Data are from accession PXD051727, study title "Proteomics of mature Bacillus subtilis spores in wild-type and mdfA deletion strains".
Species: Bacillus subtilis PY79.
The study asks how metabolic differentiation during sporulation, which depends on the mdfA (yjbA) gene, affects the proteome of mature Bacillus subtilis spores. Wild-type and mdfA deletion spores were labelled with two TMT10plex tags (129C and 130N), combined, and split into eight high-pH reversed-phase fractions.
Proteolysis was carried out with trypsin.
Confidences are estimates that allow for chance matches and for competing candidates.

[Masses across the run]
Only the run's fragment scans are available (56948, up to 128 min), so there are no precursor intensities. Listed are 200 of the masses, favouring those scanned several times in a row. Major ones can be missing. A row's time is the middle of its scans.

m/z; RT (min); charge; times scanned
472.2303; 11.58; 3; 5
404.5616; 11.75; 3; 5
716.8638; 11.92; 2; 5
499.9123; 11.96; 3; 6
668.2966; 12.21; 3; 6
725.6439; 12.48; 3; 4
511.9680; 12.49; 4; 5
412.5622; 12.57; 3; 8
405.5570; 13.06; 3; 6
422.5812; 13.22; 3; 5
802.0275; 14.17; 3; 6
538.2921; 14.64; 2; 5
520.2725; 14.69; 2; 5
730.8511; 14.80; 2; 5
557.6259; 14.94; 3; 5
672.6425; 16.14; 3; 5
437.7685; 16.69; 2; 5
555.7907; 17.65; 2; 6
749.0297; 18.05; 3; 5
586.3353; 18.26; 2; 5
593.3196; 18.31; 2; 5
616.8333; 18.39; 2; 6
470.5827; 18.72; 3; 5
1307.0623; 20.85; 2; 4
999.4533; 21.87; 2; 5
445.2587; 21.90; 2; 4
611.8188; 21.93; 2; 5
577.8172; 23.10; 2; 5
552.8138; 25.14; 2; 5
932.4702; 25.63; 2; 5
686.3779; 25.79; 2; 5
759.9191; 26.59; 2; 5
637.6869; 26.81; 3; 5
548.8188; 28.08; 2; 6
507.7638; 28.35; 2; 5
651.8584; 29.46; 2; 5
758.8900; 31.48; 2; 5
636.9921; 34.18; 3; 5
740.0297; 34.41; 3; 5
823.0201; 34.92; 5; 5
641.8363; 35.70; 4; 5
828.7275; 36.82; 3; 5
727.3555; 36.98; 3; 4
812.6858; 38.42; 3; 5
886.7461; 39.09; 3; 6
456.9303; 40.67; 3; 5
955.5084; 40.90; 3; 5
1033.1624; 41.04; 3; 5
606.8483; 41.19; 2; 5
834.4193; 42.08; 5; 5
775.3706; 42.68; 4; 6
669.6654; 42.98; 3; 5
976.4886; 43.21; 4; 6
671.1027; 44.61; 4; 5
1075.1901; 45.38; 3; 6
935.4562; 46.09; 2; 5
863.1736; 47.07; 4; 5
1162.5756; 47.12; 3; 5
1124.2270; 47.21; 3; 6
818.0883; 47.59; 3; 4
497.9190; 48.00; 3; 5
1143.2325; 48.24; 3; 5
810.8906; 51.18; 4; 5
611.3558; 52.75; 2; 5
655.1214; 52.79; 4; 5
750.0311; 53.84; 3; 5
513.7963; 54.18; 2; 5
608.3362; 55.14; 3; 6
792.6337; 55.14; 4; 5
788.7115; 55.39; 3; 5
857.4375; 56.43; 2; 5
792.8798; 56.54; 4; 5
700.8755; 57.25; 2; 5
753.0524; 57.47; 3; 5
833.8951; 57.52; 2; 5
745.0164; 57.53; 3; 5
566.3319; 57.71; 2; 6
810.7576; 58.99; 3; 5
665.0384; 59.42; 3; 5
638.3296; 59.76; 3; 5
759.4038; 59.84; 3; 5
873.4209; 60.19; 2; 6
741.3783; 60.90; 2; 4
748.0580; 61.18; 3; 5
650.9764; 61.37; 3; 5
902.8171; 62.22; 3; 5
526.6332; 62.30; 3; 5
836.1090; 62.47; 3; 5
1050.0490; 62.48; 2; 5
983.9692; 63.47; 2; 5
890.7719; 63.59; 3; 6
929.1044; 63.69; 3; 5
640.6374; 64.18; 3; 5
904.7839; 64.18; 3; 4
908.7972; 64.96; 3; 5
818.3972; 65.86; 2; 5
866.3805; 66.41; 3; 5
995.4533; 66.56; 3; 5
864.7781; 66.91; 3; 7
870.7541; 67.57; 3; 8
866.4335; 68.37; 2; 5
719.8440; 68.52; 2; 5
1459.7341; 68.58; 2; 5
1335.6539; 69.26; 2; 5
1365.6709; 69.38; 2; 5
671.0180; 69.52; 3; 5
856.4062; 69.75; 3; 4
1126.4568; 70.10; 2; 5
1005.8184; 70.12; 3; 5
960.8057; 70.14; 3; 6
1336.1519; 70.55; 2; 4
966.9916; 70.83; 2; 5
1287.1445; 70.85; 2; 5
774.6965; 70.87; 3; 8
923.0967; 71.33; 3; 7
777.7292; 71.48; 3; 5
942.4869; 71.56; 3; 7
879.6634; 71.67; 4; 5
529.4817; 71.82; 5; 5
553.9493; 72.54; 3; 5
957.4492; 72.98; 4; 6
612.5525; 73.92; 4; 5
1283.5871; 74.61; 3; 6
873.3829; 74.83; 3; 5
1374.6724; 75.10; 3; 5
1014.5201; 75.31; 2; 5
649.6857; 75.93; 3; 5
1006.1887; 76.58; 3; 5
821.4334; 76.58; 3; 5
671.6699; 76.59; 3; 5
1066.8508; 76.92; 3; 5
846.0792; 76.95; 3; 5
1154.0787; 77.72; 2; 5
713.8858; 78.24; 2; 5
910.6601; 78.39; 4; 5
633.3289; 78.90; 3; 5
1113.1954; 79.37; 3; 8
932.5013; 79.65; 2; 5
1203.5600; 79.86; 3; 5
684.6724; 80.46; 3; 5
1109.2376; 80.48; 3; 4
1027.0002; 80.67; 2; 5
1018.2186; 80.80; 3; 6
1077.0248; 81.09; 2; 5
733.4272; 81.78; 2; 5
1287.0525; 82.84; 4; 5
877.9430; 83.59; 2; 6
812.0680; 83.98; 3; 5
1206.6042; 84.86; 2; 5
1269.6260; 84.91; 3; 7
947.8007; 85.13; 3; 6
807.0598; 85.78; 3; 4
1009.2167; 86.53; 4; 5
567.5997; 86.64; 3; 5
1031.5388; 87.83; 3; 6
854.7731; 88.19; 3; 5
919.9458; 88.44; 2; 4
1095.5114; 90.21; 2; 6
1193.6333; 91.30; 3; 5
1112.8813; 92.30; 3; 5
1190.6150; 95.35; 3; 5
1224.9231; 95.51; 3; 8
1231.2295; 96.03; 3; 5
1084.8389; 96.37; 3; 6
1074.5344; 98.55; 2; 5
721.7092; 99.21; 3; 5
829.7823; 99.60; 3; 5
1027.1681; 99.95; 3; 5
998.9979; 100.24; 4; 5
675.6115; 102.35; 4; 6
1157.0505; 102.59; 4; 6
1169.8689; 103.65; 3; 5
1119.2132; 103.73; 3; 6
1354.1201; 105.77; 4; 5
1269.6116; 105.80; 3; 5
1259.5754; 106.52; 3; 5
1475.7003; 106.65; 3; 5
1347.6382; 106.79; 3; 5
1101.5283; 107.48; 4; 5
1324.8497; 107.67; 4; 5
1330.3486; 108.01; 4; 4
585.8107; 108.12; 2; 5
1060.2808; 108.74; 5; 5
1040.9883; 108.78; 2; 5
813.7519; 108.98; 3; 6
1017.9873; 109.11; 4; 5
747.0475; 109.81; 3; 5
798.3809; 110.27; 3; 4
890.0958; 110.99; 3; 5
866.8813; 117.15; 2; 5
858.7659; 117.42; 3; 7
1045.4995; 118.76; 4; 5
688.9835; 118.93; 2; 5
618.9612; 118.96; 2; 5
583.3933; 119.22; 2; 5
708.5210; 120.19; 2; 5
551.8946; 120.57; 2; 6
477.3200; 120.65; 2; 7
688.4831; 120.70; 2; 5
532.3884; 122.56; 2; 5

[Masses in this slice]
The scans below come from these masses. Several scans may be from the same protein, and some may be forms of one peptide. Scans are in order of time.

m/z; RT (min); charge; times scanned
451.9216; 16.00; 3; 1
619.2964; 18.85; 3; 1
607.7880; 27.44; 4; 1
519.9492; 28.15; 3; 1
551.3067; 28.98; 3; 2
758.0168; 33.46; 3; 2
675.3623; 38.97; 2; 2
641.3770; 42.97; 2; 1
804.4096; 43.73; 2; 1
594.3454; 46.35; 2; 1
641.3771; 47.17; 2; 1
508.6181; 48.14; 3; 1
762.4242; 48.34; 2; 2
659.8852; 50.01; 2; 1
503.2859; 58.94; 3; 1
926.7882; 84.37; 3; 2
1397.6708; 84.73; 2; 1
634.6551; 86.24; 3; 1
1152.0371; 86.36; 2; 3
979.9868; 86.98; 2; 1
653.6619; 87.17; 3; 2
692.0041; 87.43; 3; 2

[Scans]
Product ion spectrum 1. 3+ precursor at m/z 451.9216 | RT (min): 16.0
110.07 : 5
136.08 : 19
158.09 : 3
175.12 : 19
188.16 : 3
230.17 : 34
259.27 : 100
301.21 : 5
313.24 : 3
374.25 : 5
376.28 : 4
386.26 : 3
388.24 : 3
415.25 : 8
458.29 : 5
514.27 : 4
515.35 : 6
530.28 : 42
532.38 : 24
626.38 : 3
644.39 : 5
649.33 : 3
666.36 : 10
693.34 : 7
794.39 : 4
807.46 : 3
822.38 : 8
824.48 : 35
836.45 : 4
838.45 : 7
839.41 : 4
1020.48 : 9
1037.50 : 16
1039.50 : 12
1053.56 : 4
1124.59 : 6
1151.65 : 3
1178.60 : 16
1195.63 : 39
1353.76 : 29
What each peak is:
mz,ion
175.12,y1 +R
532.38,y2 +K[TMT6plex]
824.48,y4 +YE
1053.56,y6 +ND
301.21,b1 +[TMT6plex]-A
415.25,b2 +N
530.28,b3 +D
693.34,b4 +Y
822.38,b5 +E
158.09,y1-NH3
515.35,y2-NH3
644.39,y3-NH3
807.46,y4-NH3
794.39,a5
1353.76,precursor
136.08,immonium Y
230.17,tag ion
Proposed peptide: [TMT6plex]-ANDYEK[TMT6plex]R
Match probability: 99%

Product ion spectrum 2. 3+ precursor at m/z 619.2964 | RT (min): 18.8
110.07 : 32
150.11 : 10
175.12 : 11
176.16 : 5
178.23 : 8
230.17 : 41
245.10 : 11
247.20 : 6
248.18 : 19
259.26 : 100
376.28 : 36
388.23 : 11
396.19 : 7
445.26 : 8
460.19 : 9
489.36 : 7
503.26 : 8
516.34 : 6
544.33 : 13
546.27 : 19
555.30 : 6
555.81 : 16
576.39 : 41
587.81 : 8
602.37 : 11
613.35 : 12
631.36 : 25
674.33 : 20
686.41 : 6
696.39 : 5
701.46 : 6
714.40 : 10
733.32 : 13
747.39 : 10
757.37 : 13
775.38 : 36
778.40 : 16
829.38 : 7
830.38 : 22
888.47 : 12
What each peak is:
mz,ion
175.12,y1 +R
388.23,y3 +VN
503.26,y4 +D
733.32,y6 +N[Deamidated]D
546.27,b3 +[TMT6plex]-NSD
674.33,b4 +Q
775.38,b5 +T
888.47,b6 +I
757.37,b5-H2O
747.39,a5
110.07,immonium H
230.17,tag ion
Proposed peptide: [TMT6plex]-NSDQTIHPN[Deamidated]DDVNR selected as M+1
Match probability: 30%

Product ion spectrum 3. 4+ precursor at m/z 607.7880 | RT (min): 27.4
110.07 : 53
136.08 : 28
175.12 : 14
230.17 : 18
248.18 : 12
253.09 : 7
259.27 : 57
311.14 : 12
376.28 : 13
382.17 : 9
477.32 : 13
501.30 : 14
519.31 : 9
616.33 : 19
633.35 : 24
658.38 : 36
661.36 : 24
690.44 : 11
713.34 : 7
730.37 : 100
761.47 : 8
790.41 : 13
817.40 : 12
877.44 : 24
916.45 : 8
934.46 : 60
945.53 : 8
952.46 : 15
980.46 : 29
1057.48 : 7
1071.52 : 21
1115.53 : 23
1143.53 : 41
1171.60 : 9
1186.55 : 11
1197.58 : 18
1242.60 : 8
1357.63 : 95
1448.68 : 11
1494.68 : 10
What each peak is:
mz,ion
175.12,y1 +R
661.36,y6
790.41,y7 +E
877.44,y8 +S
934.46,y9 +G
1071.52,y10 +H
1186.55,y11 +D
1448.68,y13 +YV
501.30,b2 +[TMT6plex]-RD
616.33,b3 +N[Deamidated]
730.37,b4 +N
817.40,b5 +S
980.46,b6 +Y
1143.53,b7 +Y
1242.60,b8 +V
1357.63,b9 +D
1494.68,b10 +H
916.45,y9-H2O
713.34,b4-NH3
952.46,a6
1115.53,a7
253.09,internal-DH
110.07,immonium H
136.08,immonium Y
230.17,tag ion
Proposed peptide: [TMT6plex]-RDN[Deamidated]NSYYVDHGSEGTNITR
Match probability: 80%
Not ruled out: [TMT6plex]-RDNN[Deamidated]SYYVDHGSEGTNITR 15%

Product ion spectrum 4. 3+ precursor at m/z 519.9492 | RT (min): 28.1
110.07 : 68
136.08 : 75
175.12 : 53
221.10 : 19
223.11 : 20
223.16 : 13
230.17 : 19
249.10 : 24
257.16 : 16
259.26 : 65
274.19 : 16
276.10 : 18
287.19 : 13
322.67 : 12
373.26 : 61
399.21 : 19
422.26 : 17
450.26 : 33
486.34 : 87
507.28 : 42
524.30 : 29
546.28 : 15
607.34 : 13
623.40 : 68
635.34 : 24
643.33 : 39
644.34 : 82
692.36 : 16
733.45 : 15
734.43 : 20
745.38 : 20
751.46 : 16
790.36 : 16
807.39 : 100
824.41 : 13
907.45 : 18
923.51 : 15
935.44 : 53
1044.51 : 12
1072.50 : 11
What each peak is:
mz,ion
175.12,y1 +R
274.19,y2 +V
373.26,y3 +V
486.34,y4 +I
623.40,y5 +H
751.46,y6 +Q
923.51,y8 +GD
287.19,b1 +[TMT6plex]-G
450.26,b2 +Y
507.28,b3 +G
635.34,b4 +Q
692.36,b5 +G
807.39,b6 +D
935.44,b7 +Q
1072.50,b8 +H
257.16,y2-NH3
734.43,y6-NH3
546.28,y10-NH3^2
790.36,b6-NH3
422.26,a2
607.34,a4
907.45,a7
1044.51,a8
110.07,immonium H
136.08,immonium Y
230.17,tag ion
Proposed peptide: [TMT6plex]-GYGQGDQHIVVR
Match probability: 99%

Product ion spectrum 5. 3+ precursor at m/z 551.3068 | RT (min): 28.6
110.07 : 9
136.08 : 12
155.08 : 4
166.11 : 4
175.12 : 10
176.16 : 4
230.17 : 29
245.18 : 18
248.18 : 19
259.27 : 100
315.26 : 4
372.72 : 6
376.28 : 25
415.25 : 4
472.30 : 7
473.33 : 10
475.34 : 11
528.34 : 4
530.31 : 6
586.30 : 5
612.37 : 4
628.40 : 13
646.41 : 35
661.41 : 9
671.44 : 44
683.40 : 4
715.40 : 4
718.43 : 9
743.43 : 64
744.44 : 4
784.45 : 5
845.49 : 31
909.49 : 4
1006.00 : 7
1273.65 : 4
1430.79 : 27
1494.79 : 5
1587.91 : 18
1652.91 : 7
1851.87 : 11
What each peak is:
mz,ion
376.28,y1 +K[TMT6plex]
475.34,y2 +V
661.41,y4 +GE
909.49,y6 +TM[Oxidation]
472.30,b2 +[TMT6plex]-IE
628.40,b3 +R
743.43,b4 +D
744.44,y5-CH4SO
845.49,y6-CH4SO
315.26,a1
230.17,tag ion
Proposed peptide: [TMT6plex]-IERDTM[Oxidation]GEVK[TMT6plex]
Match probability: 99%

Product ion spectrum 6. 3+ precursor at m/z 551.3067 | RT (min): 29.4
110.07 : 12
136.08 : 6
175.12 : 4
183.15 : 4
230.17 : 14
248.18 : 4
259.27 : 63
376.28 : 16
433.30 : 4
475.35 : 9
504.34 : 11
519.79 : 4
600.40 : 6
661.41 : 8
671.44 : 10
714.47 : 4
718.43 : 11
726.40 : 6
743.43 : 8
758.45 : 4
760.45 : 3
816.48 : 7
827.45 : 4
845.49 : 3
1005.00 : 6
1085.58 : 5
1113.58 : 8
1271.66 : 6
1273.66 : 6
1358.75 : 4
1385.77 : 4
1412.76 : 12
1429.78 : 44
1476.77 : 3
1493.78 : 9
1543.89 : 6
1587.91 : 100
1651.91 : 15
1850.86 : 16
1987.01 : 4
The same precursor as scan 5. Recurring here: scan 5's b4, y1, y2 and y4.
What each peak is:
mz,ion
376.28,y1 +K[TMT6plex]
475.35,y2 +V
661.41,y4 +GE
743.43,b4
845.49,y6-CH4SO
726.40,b4-NH3
827.45,b5-NH3
1113.58,b8-CH4SO
600.40,a3
1651.91,precursor
230.17,tag ion
Proposed peptide: [TMT6plex]-IERDTM[Oxidation]GEVK[TMT6plex]
Match probability: 90%

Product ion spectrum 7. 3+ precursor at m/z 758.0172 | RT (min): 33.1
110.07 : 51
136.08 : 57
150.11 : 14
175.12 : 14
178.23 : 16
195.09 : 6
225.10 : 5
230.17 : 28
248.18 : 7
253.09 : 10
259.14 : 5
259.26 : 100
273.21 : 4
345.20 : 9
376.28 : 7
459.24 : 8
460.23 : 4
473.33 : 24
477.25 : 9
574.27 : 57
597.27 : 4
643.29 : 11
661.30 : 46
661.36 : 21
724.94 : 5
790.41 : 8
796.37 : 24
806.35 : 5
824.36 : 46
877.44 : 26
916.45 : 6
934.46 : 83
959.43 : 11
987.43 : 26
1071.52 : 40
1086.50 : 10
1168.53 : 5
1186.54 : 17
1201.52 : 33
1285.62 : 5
What each peak is:
mz,ion
175.12,y1 +R
661.36,y6
790.41,y7 +E
877.44,y8 +S
934.46,y9 +G
1071.52,y10 +H
1186.54,y11 +D
1285.62,y12 +V
345.20,b1 +[TMT6plex]-D
459.24,b2 +N
574.27,b3 +N[Deamidated]
661.30,b4 +S
824.36,b5 +Y
987.43,b6 +Y
1086.50,b7 +V
1201.52,b8 +D
259.14,y2-NH3
916.45,y9-H2O
1168.53,y11-H2O
643.29,b4-H2O
796.37,a5
959.43,a6
195.09,internal-HG
225.10,internal-DH-CO
253.09,internal-DH
110.07,immonium H
136.08,immonium Y
230.17,tag ion
Proposed peptide: [TMT6plex]-DNN[Deamidated]SYYVDHGSEGTNITR
Match probability: 65%
Not ruled out: [TMT6plex]-DN[Deamidated]NSYYVDHGSEGTNITR 30%

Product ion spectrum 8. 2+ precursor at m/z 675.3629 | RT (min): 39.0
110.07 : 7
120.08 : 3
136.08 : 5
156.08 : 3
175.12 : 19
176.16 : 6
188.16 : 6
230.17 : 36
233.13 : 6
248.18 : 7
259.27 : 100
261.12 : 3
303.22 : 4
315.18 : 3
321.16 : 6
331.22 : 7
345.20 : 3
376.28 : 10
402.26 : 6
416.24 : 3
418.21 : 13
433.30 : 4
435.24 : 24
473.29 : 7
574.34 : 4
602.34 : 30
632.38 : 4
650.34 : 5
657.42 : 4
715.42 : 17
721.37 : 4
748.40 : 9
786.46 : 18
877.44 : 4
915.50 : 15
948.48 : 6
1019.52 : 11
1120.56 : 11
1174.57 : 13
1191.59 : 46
What each peak is:
mz,ion
175.12,y1 +R
435.24,y3 +PY
748.40,y6 +IAE
877.44,y7 +E
948.48,y8 +A
1019.52,y9 +A
331.22,b1 +[TMT6plex]-T
402.26,b2 +A
473.29,b3 +A
602.34,b4 +E
715.42,b5 +I
786.46,b6 +A
915.50,b7 +E
321.16,y2-NH3
418.21,y3-NH3
303.22,a1
574.34,a4
233.13,internal-PY-CO
261.12,internal-PY
136.08,immonium Y
230.17,tag ion
Proposed peptide: [TMT6plex]-TAAEIAEPYR
Match probability: 99%

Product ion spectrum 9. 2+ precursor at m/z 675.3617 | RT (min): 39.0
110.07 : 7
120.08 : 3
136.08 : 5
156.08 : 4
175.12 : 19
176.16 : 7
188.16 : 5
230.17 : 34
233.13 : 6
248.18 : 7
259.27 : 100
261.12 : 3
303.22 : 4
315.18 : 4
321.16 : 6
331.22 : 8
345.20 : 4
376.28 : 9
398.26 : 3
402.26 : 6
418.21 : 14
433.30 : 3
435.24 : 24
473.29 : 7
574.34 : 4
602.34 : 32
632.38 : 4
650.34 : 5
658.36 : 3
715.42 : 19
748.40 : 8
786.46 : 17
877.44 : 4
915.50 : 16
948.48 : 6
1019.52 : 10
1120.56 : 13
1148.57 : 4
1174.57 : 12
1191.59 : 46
The same precursor as scan 8 and at about the same time. Shared peaks include scan 8's b6, b7, y1, y3, y6, y7, y8 and y9.
What each peak is:
mz,ion
175.12,y1 +R
435.24,y3 +PY
748.40,y6 +IAE
877.44,y7 +E
948.48,y8 +A
1019.52,y9 +A
331.22,b1 +[TMT6plex]-T
402.26,b2 +A
473.29,b3 +A
602.34,b4 +E
715.42,b5 +I
786.46,b6 +A
915.50,b7 +E
321.16,y2-NH3
418.21,y3-NH3
303.22,a1
574.34,a4
233.13,internal-PY-CO
261.12,internal-PY
136.08,immonium Y
230.17,tag ion
Proposed peptide: [TMT6plex]-TAAEIAEPYR
Match probability: 90%

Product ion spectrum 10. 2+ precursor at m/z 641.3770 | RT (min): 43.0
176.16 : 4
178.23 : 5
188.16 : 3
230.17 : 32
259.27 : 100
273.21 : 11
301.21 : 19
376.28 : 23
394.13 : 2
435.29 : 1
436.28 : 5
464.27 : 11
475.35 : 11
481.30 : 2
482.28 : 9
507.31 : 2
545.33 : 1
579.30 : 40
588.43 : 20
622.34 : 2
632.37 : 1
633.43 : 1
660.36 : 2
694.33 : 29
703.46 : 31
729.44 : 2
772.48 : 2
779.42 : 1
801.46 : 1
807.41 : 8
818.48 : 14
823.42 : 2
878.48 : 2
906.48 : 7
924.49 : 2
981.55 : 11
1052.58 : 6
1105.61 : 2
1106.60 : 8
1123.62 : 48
What each peak is:
mz,ion
376.28,y1 +K[TMT6plex]
475.35,y2 +V
588.43,y3 +I
703.46,y4 +D
818.48,y5 +N[Deamidated]
981.55,y6 +Y
301.21,b1 +[TMT6plex]-A
464.27,b2 +Y
579.30,b3 +N[Deamidated]
694.33,b4 +D
807.41,b5 +I
906.48,b6 +V
801.46,y5-NH3
273.21,a1
436.28,a2
779.42,a5
878.48,a6
632.37,precursor-H2O^2
394.13,internal-YN[Deamidated]D
230.17,tag ion
Proposed peptide: [TMT6plex]-AYN[Deamidated]DIVK[TMT6plex]
Match probability: 99%

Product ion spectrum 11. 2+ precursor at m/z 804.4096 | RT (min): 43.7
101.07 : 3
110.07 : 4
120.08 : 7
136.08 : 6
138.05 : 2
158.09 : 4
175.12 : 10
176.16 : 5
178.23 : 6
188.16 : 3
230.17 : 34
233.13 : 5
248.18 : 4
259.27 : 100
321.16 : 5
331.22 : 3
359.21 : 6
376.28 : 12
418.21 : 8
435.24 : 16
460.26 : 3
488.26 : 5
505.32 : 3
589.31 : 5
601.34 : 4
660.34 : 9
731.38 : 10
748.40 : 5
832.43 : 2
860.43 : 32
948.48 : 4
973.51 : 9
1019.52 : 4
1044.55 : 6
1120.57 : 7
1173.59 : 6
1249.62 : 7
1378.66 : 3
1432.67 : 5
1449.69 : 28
Relative to scan 8, this peptide measures about 258.09 Da heavier. Recurring here: that scan's y1, y3, y6, y8 and y9. Shifted by that mass: scan 8's b1 to 589.31 (b3 here), b2 to 660.34 (b4 here), b3 to 731.38 (b5 here), b4 to 860.43 (b6 here), b5 to 973.51 (b7 here).
What each peak is:
mz,ion
175.12,y1 +R
435.24,y3 +PY
748.40,y6 +IAE
948.48,y8 +AE
1019.52,y9 +A
1120.57,y10 +T
1249.62,y11 +E
359.21,b1 +[TMT6plex]-E
488.26,b2 +E
589.31,b3 +T
660.34,b4 +A
731.38,b5 +A
860.43,b6 +E
973.51,b7 +I
1044.55,b8 +A
1173.59,b9 +E
158.09,y1-NH3
321.16,y2-NH3
418.21,y3-NH3
331.22,a1
460.26,a2
832.43,a6
136.08,immonium Y
230.17,tag ion
Proposed peptide: [TMT6plex]-EETAAEIAEPYR
Match probability: 99%

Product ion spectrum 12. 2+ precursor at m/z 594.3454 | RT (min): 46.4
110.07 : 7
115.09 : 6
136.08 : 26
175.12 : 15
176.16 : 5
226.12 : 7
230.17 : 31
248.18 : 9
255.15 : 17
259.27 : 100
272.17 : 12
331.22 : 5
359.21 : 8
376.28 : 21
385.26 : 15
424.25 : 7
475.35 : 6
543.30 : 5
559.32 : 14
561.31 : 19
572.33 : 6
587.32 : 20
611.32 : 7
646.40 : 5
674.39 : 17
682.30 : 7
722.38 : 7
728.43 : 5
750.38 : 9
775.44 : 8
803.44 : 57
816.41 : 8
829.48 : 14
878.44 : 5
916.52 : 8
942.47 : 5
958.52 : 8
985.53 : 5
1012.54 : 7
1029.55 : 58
What each peak is:
mz,ion
175.12,y1 +R
272.17,y2 +P
385.26,y3 +I
728.43,y6 +TIE
829.48,y7 +T
359.21,b1 +[TMT6plex]-E
561.31,b3 +TT
674.39,b4 +I
803.44,b5 +E
916.52,b6 +I
255.15,y2-NH3
543.30,b3-H2O
331.22,a1
646.40,a4
775.44,a5
230.17,tag ion
Proposed peptide: [TMT6plex]-ETTIEIPR
Match probability: 99%

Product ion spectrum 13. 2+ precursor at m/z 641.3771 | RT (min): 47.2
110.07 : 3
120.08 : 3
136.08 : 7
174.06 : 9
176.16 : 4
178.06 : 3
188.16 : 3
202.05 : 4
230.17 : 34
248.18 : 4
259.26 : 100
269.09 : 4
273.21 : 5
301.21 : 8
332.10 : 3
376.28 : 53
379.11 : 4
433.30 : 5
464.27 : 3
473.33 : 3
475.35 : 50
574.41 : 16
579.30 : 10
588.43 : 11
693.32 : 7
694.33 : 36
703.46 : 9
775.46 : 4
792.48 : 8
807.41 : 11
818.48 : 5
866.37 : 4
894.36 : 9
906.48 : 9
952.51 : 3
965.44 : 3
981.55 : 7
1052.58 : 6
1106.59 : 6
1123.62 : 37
The same precursor as scan 10, but 4 min later. Shared peaks include scan 10's b5, b6, y1, y2, y3, y4, y5 and y6.
What each peak is:
mz,ion
376.28,y1 +K[TMT6plex]
475.35,y2 +V
588.43,y3 +I
703.46,y4 +D
818.48,y5 +N[Deamidated]
981.55,y6 +Y
301.21,b1 +[TMT6plex]-A
464.27,b2 +Y
579.30,b3 +N[Deamidated]
694.33,b4 +D
807.41,b5 +I
906.48,b6 +V
273.21,a1
136.08,immonium Y
230.17,tag ion
Proposed peptide: [TMT6plex]-AYN[Deamidated]DIVK[TMT6plex]
Match probability: 99%

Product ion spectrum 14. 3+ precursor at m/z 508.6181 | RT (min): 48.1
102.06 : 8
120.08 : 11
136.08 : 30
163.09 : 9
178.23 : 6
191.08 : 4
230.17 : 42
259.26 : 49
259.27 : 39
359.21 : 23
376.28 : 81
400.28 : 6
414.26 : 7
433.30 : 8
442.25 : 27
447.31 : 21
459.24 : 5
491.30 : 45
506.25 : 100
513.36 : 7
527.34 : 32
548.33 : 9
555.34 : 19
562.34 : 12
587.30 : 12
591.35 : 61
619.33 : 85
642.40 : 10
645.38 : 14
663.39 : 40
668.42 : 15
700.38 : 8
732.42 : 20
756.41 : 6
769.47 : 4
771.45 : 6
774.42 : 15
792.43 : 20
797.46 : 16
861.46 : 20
What each peak is:
mz,ion
376.28,y1 +K[TMT6plex]
491.30,y2 +D
663.39,y4 +AT
792.43,y5 +E
359.21,b1 +[TMT6plex]-E
506.25,b2 +M[Oxidation]
619.33,b3 +I
732.42,b4 +L
861.46,b5 +E
645.38,y4-H2O
774.42,y5-H2O
442.25,b2-CH4SO
555.34,b3-CH4SO
668.42,b4-CH4SO
797.46,b5-CH4SO
102.06,immonium E
230.17,tag ion
Proposed peptide: [TMT6plex]-EM[Oxidation]ILEATDK[TMT6plex]
Match probability: 98%

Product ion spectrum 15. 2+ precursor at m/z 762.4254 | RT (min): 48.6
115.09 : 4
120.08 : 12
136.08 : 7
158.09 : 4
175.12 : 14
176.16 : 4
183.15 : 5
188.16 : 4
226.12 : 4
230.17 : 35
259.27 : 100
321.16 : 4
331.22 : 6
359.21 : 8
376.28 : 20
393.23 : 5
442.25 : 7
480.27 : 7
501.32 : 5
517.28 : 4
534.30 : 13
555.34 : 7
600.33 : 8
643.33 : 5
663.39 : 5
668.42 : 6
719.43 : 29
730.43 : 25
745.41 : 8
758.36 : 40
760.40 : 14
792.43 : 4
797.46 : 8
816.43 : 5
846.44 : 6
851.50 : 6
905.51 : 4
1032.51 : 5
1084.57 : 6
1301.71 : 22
Same neutral mass as scan 14, in a different charge state and at about the same time. The peaks in common include scan 14's b1, y1, y4 and y5.
What each peak is:
mz,ion
376.28,y1 +K[TMT6plex]
663.39,y4 +ATD
792.43,y5 +E
905.51,y6 +L
359.21,b1 +[TMT6plex]-E
442.25,b2-CH4SO
555.34,b3-CH4SO
668.42,b4-CH4SO
797.46,b5-CH4SO
1084.57,b8-CH4SO
331.22,a1
730.43,precursor-CH4SO^2
230.17,tag ion
Proposed peptide: [TMT6plex]-EM[Oxidation]ILEATDK[TMT6plex]
Match probability: 90%

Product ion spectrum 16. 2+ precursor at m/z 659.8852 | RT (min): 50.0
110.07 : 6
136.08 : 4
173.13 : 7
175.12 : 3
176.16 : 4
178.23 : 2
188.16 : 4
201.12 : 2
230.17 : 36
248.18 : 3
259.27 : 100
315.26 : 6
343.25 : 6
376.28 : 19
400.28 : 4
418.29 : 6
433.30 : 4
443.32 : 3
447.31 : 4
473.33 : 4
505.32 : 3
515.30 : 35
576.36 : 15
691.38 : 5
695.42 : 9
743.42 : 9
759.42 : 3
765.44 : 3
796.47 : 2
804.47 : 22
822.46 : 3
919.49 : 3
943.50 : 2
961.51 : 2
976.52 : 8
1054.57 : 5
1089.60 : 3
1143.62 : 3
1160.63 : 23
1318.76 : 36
What each peak is:
mz,ion
376.28,y1 +K[TMT6plex]
505.32,y2 +E
576.36,y3 +A
691.38,y4 +D
804.47,y5 +L
919.49,y6 +N[Deamidated]
976.52,y7 +G
343.25,b1 +[TMT6plex]-L
400.28,b2 +G
515.30,b3 +N[Deamidated]
743.42,b5 +LD
943.50,b7 +AE
315.26,a1
1318.76,precursor
230.17,tag ion
Proposed peptide: [TMT6plex]-LGN[Deamidated]LDAEK[TMT6plex]
Match probability: 99%

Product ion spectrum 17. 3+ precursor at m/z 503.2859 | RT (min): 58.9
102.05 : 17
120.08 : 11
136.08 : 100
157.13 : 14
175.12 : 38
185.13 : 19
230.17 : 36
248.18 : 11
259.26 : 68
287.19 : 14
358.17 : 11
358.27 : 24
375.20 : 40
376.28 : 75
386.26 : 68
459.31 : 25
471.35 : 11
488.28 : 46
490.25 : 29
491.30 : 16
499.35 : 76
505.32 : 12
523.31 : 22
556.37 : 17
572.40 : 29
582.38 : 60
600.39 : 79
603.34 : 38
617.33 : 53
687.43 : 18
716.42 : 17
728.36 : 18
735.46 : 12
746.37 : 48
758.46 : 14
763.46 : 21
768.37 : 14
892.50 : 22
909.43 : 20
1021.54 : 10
Compared with scan 14, this peptide measures about 16.00 Da lighter. The peaks in common include that scan's y1 and y2. Moved by the same mass: that scan's b2 to 490.25, b3 to 603.34, b4 to 716.42.
What each peak is:
mz,ion
376.28,y1 +K[TMT6plex]
491.30,y2 +D
490.25,b2 +[TMT6plex]-EM
603.34,b3 +I
716.42,b4 +L
358.27,y1-H2O
102.05,immonium E
230.17,tag ion
Proposed peptide: [TMT6plex]-EMILEATDK[TMT6plex]
Match probability: 90%

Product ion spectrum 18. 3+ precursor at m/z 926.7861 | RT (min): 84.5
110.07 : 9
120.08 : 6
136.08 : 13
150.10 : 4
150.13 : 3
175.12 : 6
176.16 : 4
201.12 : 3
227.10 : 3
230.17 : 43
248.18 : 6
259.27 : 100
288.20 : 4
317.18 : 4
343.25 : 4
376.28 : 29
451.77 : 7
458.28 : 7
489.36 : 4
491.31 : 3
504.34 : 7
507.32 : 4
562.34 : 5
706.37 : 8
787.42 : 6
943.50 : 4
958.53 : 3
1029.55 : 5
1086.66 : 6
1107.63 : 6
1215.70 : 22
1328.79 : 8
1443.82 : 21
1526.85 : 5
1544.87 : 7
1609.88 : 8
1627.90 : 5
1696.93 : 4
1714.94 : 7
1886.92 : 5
What each peak is:
mz,ion
376.28,y1 +K[TMT6plex]
491.31,y2 +D
706.37,b4
787.42,b5-H2O
120.08,immonium F
230.17,tag ion
Proposed peptide: [TMT6plex]-EFAEVSGNLPDEQEMSFFDK[TMT6plex] selected as M+1
Match probability: 60%

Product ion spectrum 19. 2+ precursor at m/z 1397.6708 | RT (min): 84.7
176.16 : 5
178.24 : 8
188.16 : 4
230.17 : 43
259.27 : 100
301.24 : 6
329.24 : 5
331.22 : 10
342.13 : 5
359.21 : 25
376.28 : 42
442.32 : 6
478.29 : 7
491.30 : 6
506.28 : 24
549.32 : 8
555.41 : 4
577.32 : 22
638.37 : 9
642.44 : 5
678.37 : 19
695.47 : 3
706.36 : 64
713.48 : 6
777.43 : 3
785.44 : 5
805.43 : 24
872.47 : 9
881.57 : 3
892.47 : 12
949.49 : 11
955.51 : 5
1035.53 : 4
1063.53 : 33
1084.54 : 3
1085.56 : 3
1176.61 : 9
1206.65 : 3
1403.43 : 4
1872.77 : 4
What each peak is:
mz,ion
376.28,y1 +K[TMT6plex]
491.30,y2 +D
638.37,y3 +F
785.44,y4 +F
872.47,y5 +S
359.21,b1 +[TMT6plex]-E
506.28,b2 +F
577.32,b3 +A
706.36,b4 +E
805.43,b5 +V
892.47,b6 +S
949.49,b7 +G
1063.53,b8 +N
1176.61,b9 +L
955.51,y6-CH4SO
331.22,a1
478.29,a2
549.32,a3
678.37,a4
777.43,a5
1035.53,a8
342.13,internal-PDE
230.17,tag ion
Proposed peptide: [TMT6plex]-EFAEVSGNLPDEQEM[Oxidation]SFFDK[TMT6plex] selected as M+1
Match probability: 95%

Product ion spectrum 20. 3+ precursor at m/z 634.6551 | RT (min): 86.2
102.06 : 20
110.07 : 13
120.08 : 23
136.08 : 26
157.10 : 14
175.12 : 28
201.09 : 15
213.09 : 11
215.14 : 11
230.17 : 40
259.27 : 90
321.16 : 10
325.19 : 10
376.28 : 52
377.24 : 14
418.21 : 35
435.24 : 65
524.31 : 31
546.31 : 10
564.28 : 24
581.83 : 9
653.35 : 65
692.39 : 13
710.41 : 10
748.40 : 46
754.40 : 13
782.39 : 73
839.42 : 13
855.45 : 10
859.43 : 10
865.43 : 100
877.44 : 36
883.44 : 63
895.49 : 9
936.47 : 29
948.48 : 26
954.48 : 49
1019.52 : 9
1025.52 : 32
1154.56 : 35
Relative to scan 11, the neutral mass is about 294.14 Da heavier. Shared peaks include that scan's y1, y3, y6, y8 and y9. Moved by the same mass: that scan's b1 to 653.35 (b3 here), b2 to 782.39 (b4 here), b3 to 883.44 (b5 here), b4 to 954.48 (b6 here), b5 to 1025.52 (b7 here).
What each peak is:
mz,ion
175.12,y1 +R
435.24,y3 +PY
564.28,y4 +E
748.40,y6 +IA
877.44,y7 +E
948.48,y8 +A
1019.52,y9 +A
377.24,b1 +[TMT6plex]-F
524.31,b2 +F
653.35,b3 +E
782.39,b4 +E
883.44,b5 +T
954.48,b6 +A
1025.52,b7 +A
1154.56,b8 +E
321.16,y2-NH3
418.21,y3-NH3
859.43,y7-H2O
865.43,b5-H2O
936.47,b6-H2O
754.40,a4
855.45,a5
201.09,internal-AE
102.06,immonium E
120.08,immonium F
136.08,immonium Y
230.17,tag ion
Proposed peptide: [TMT6plex]-FFEETAAEIAEPYR
Match probability: 99%

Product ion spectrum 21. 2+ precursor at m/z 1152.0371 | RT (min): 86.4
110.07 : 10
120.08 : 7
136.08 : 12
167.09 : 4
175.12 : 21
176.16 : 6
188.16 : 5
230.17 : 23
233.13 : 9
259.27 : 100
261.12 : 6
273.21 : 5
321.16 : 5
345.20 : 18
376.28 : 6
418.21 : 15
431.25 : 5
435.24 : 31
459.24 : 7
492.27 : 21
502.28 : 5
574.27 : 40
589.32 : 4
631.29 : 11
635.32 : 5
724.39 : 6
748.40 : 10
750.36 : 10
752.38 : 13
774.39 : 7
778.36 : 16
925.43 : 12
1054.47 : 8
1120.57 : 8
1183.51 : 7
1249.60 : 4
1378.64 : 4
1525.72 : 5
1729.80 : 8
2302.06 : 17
Relative to scan 20, the neutral mass is about 401.12 Da heavier. Recurring here: that scan's y1, y3 and y6. Moved by the same mass: scan 20's b1 to 778.36 (b5 here), b2 to 925.43 (b6 here), b3 to 1054.47 (b7 here), b4 to 1183.51 (b8 here).
What each peak is:
mz,ion
175.12,y1 +R
435.24,y3 +PY
635.32,y5 +AE
748.40,y6 +I
1120.57,y10
1249.60,y11 +E
1378.64,y12 +E
1525.72,y13 +F
1729.80,y15 +GF
345.20,b1 +[TMT6plex]-D
459.24,b2 +N
574.27,b3 +D
631.29,b4 +G
778.36,b5 +F
925.43,b6 +F
1054.47,b7 +E
1183.51,b8 +E
321.16,y2-NH3
418.21,y3-NH3
431.25,a2
750.36,a5
233.13,internal-PY-CO
261.12,internal-PY
120.08,immonium F
136.08,immonium Y
230.17,tag ion
Proposed peptide: [TMT6plex]-DNDGFFEETAAEIAEPYR
Match probability: 99%

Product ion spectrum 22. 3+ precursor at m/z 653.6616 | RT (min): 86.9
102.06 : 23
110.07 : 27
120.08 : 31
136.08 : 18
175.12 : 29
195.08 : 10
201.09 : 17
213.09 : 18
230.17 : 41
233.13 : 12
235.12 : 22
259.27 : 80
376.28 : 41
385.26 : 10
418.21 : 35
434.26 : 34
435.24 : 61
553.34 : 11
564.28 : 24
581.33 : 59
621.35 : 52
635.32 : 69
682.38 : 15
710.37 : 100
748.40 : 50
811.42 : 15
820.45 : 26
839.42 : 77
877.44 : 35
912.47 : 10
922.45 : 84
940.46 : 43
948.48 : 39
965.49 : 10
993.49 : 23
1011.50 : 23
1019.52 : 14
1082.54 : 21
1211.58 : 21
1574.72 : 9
Relative to scan 20, the neutral mass is about 57.02 Da heavier. Shared peaks include scan 20's y1, y3, y4, y6, y7, y8 and y9. Shifted by that mass: scan 20's b1 to 434.26 (b2 here), b2 to 581.33 (b3 here), b3 to 710.37 (b4 here), b4 to 839.42 (b5 here), b5 to 940.46 (b6 here).
What each peak is:
mz,ion
175.12,y1 +R
435.24,y3 +PY
564.28,y4 +E
635.32,y5 +A
748.40,y6 +I
877.44,y7 +E
948.48,y8 +A
1019.52,y9 +A
434.26,b2 +[TMT6plex]-GF
581.33,b3 +F
710.37,b4 +E
839.42,b5 +E
940.46,b6 +T
1011.50,b7 +A
1082.54,b8 +A
1211.58,b9 +E
418.21,y3-NH3
922.45,b6-H2O
993.49,b7-H2O
553.34,a3
682.38,a4
811.42,a5
912.47,a6
201.09,internal-AE
102.06,immonium E
120.08,immonium F
136.08,immonium Y
230.17,tag ion
Proposed peptide: [TMT6plex]-GFFEETAAEIAEPYR
Match probability: 99%

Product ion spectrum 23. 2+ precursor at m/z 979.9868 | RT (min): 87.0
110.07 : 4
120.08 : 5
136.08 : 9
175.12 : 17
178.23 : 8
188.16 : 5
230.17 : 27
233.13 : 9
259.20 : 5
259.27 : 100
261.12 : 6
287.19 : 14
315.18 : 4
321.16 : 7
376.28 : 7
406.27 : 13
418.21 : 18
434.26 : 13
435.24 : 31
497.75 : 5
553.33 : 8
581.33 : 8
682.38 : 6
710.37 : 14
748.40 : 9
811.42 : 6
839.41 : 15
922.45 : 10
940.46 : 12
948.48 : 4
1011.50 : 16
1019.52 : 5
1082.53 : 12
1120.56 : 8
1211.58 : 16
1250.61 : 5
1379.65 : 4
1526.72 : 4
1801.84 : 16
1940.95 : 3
The same neutral mass as scan 22, at another charge and at about the same time. Shared peaks include that scan's b7, b8, b9, y1, y3, y6, y8 and y9.
What each peak is:
mz,ion
175.12,y1 +R
435.24,y3 +PY
748.40,y6 +IAE
948.48,y8 +AE
1019.52,y9 +A
1120.56,y10 +T
287.19,b1 +[TMT6plex]-G
434.26,b2 +F
581.33,b3 +F
710.37,b4 +E
839.41,b5 +E
940.46,b6 +T
1011.50,b7 +A
1082.53,b8 +A
1211.58,b9 +E
321.16,y2-NH3
418.21,y3-NH3
922.45,b6-H2O
259.20,a1
406.27,a2
553.33,a3
682.38,a4
811.42,a5
233.13,internal-PY-CO
261.12,internal-PY
120.08,immonium F
136.08,immonium Y
230.17,tag ion
Proposed peptide: [TMT6plex]-GFFEETAAEIAEPYR
Match probability: 99%

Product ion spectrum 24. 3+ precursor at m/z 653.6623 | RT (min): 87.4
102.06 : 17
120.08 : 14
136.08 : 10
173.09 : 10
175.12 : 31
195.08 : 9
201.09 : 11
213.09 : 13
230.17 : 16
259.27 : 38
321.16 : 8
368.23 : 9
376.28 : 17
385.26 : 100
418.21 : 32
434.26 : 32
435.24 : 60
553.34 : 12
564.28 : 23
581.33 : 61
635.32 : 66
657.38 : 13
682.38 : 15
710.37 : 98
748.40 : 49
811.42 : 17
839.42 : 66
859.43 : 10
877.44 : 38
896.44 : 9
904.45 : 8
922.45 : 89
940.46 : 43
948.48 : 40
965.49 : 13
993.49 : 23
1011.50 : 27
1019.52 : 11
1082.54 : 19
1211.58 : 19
The same precursor as scan 22. Shared peaks include that scan's y1, y3, y4, y5, y6, y7, y8 and y9.
What each peak is:
mz,ion
175.12,y1 +R
435.24,y3 +PY
564.28,y4 +E
635.32,y5 +A
748.40,y6 +I
877.44,y7 +E
948.48,y8 +A
1019.52,y9 +A
434.26,b2 +[TMT6plex]-GF
581.33,b3 +F
710.37,b4 +E
839.42,b5 +E
940.46,b6 +T
1011.50,b7 +A
1082.54,b8 +A
1211.58,b9 +E
321.16,y2-NH3
418.21,y3-NH3
859.43,y7-H2O
922.45,b6-H2O
993.49,b7-H2O
553.34,a3
682.38,a4
811.42,a5
173.09,internal-TA
201.09,internal-AE
102.06,immonium E
120.08,immonium F
136.08,immonium Y
230.17,tag ion
Proposed peptide: [TMT6plex]-GFFEETAAEIAEPYR
Match probability: 99%

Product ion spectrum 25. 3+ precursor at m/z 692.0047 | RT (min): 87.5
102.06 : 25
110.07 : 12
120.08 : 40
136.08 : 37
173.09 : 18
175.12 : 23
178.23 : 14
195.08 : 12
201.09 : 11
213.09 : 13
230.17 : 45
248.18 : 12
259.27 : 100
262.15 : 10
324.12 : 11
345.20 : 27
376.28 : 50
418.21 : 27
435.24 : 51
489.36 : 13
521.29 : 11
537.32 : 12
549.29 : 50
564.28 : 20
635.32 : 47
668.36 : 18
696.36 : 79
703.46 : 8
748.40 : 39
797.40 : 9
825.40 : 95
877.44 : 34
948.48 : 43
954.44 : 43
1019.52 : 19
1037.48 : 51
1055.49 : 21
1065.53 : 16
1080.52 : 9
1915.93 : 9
Compared with scan 24, this peptide measures about 115.03 Da heavier. Shared peaks include scan 24's y1, y3, y4, y5, y6, y7, y8 and y9. Shifted by that mass: scan 24's b2 to 549.29 (b3 here), b3 to 696.36 (b4 here), b4 to 825.40 (b5 here), b5 to 954.44 (b6 here), b6 to 1055.49 (b7 here).
What each peak is:
mz,ion
175.12,y1 +R
435.24,y3 +PY
564.28,y4 +E
635.32,y5 +A
748.40,y6 +I
877.44,y7 +E
948.48,y8 +A
1019.52,y9 +A
345.20,b1 +[TMT6plex]-D
549.29,b3 +GF
696.36,b4 +F
825.40,b5 +E
954.44,b6 +E
1055.49,b7 +T
418.21,y3-NH3
1037.48,b7-H2O
521.29,a3
668.36,a4
797.40,a5
173.09,internal-TA
201.09,internal-AE
102.06,immonium E
120.08,immonium F
136.08,immonium Y
230.17,tag ion
Proposed peptide: [TMT6plex]-DGFFEETAAEIAEPYR
Match probability: 99%

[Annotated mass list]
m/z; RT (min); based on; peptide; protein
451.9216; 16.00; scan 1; [TMT6plex]-ANDYEK[TMT6plex]R; yqfX
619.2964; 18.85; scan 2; [TMT6plex]-NSDQTIHPN[Deamidated]DDVNR selected as M+1 (only a guess); fumC, if the peptide is right
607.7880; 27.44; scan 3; [TMT6plex]-RDN[Deamidated]NSYYVDHGSEGTNITR (site uncertain); yqfX
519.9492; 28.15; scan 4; [TMT6plex]-GYGQGDQHIVVR; dnaJ
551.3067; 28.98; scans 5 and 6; [TMT6plex]-IERDTM[Oxidation]GEVK[TMT6plex]; fumC
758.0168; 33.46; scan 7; [TMT6plex]-DNN[Deamidated]SYYVDHGSEGTNITR (site uncertain); yqfX
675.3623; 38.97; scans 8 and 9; [TMT6plex]-TAAEIAEPYR; yqfX
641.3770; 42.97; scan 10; [TMT6plex]-AYN[Deamidated]DIVK[TMT6plex]; fumC
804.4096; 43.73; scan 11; [TMT6plex]-EETAAEIAEPYR; yqfX
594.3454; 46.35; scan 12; [TMT6plex]-ETTIEIPR; dnaJ
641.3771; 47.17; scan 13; [TMT6plex]-AYN[Deamidated]DIVK[TMT6plex]; fumC
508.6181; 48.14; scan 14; [TMT6plex]-EM[Oxidation]ILEATDK[TMT6plex]; fumC
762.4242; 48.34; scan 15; [TMT6plex]-EM[Oxidation]ILEATDK[TMT6plex]; fumC
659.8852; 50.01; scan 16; [TMT6plex]-LGN[Deamidated]LDAEK[TMT6plex]; fumC
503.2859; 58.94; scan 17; [TMT6plex]-EMILEATDK[TMT6plex]; fumC
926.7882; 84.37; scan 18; [TMT6plex]-EFAEVSGNLPDEQEMSFFDK[TMT6plex] selected as M+1 (uncertain); dnaJ, if the peptide is right
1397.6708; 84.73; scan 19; [TMT6plex]-EFAEVSGNLPDEQEM[Oxidation]SFFDK[TMT6plex] selected as M+1; dnaJ
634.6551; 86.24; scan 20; [TMT6plex]-FFEETAAEIAEPYR; yqfX
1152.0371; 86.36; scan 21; [TMT6plex]-DNDGFFEETAAEIAEPYR; yqfX
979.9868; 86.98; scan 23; [TMT6plex]-GFFEETAAEIAEPYR; yqfX
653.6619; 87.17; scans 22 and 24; [TMT6plex]-GFFEETAAEIAEPYR; yqfX
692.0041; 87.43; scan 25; [TMT6plex]-DGFFEETAAEIAEPYR; yqfX

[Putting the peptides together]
- Scans 1, 3, 7, 8, 9, 11, 20, 21, 22, 23, 24 and 25: 9 peptides of Uncharacterized protein YqfX (yqfX, P54481). These scans cover residues 4-46 of its 129 residues.
- Scans 4, 12 and 19: 3 peptides of Chaperone protein DnaJ (dnaJ, P17631). These scans cover residues 134-141, 320-331 and 348-367 of its 375 residues. Scan 18 may belong here too.
- Scans 5, 6, 10, 13, 14, 15, 16 and 17: 4 peptides of Fumarate hydratase class II (fumC, P07343). These scans cover residues 5-14, 61-68, 175-181 and 211-219 of its 462 residues. Scan 2 may belong here too.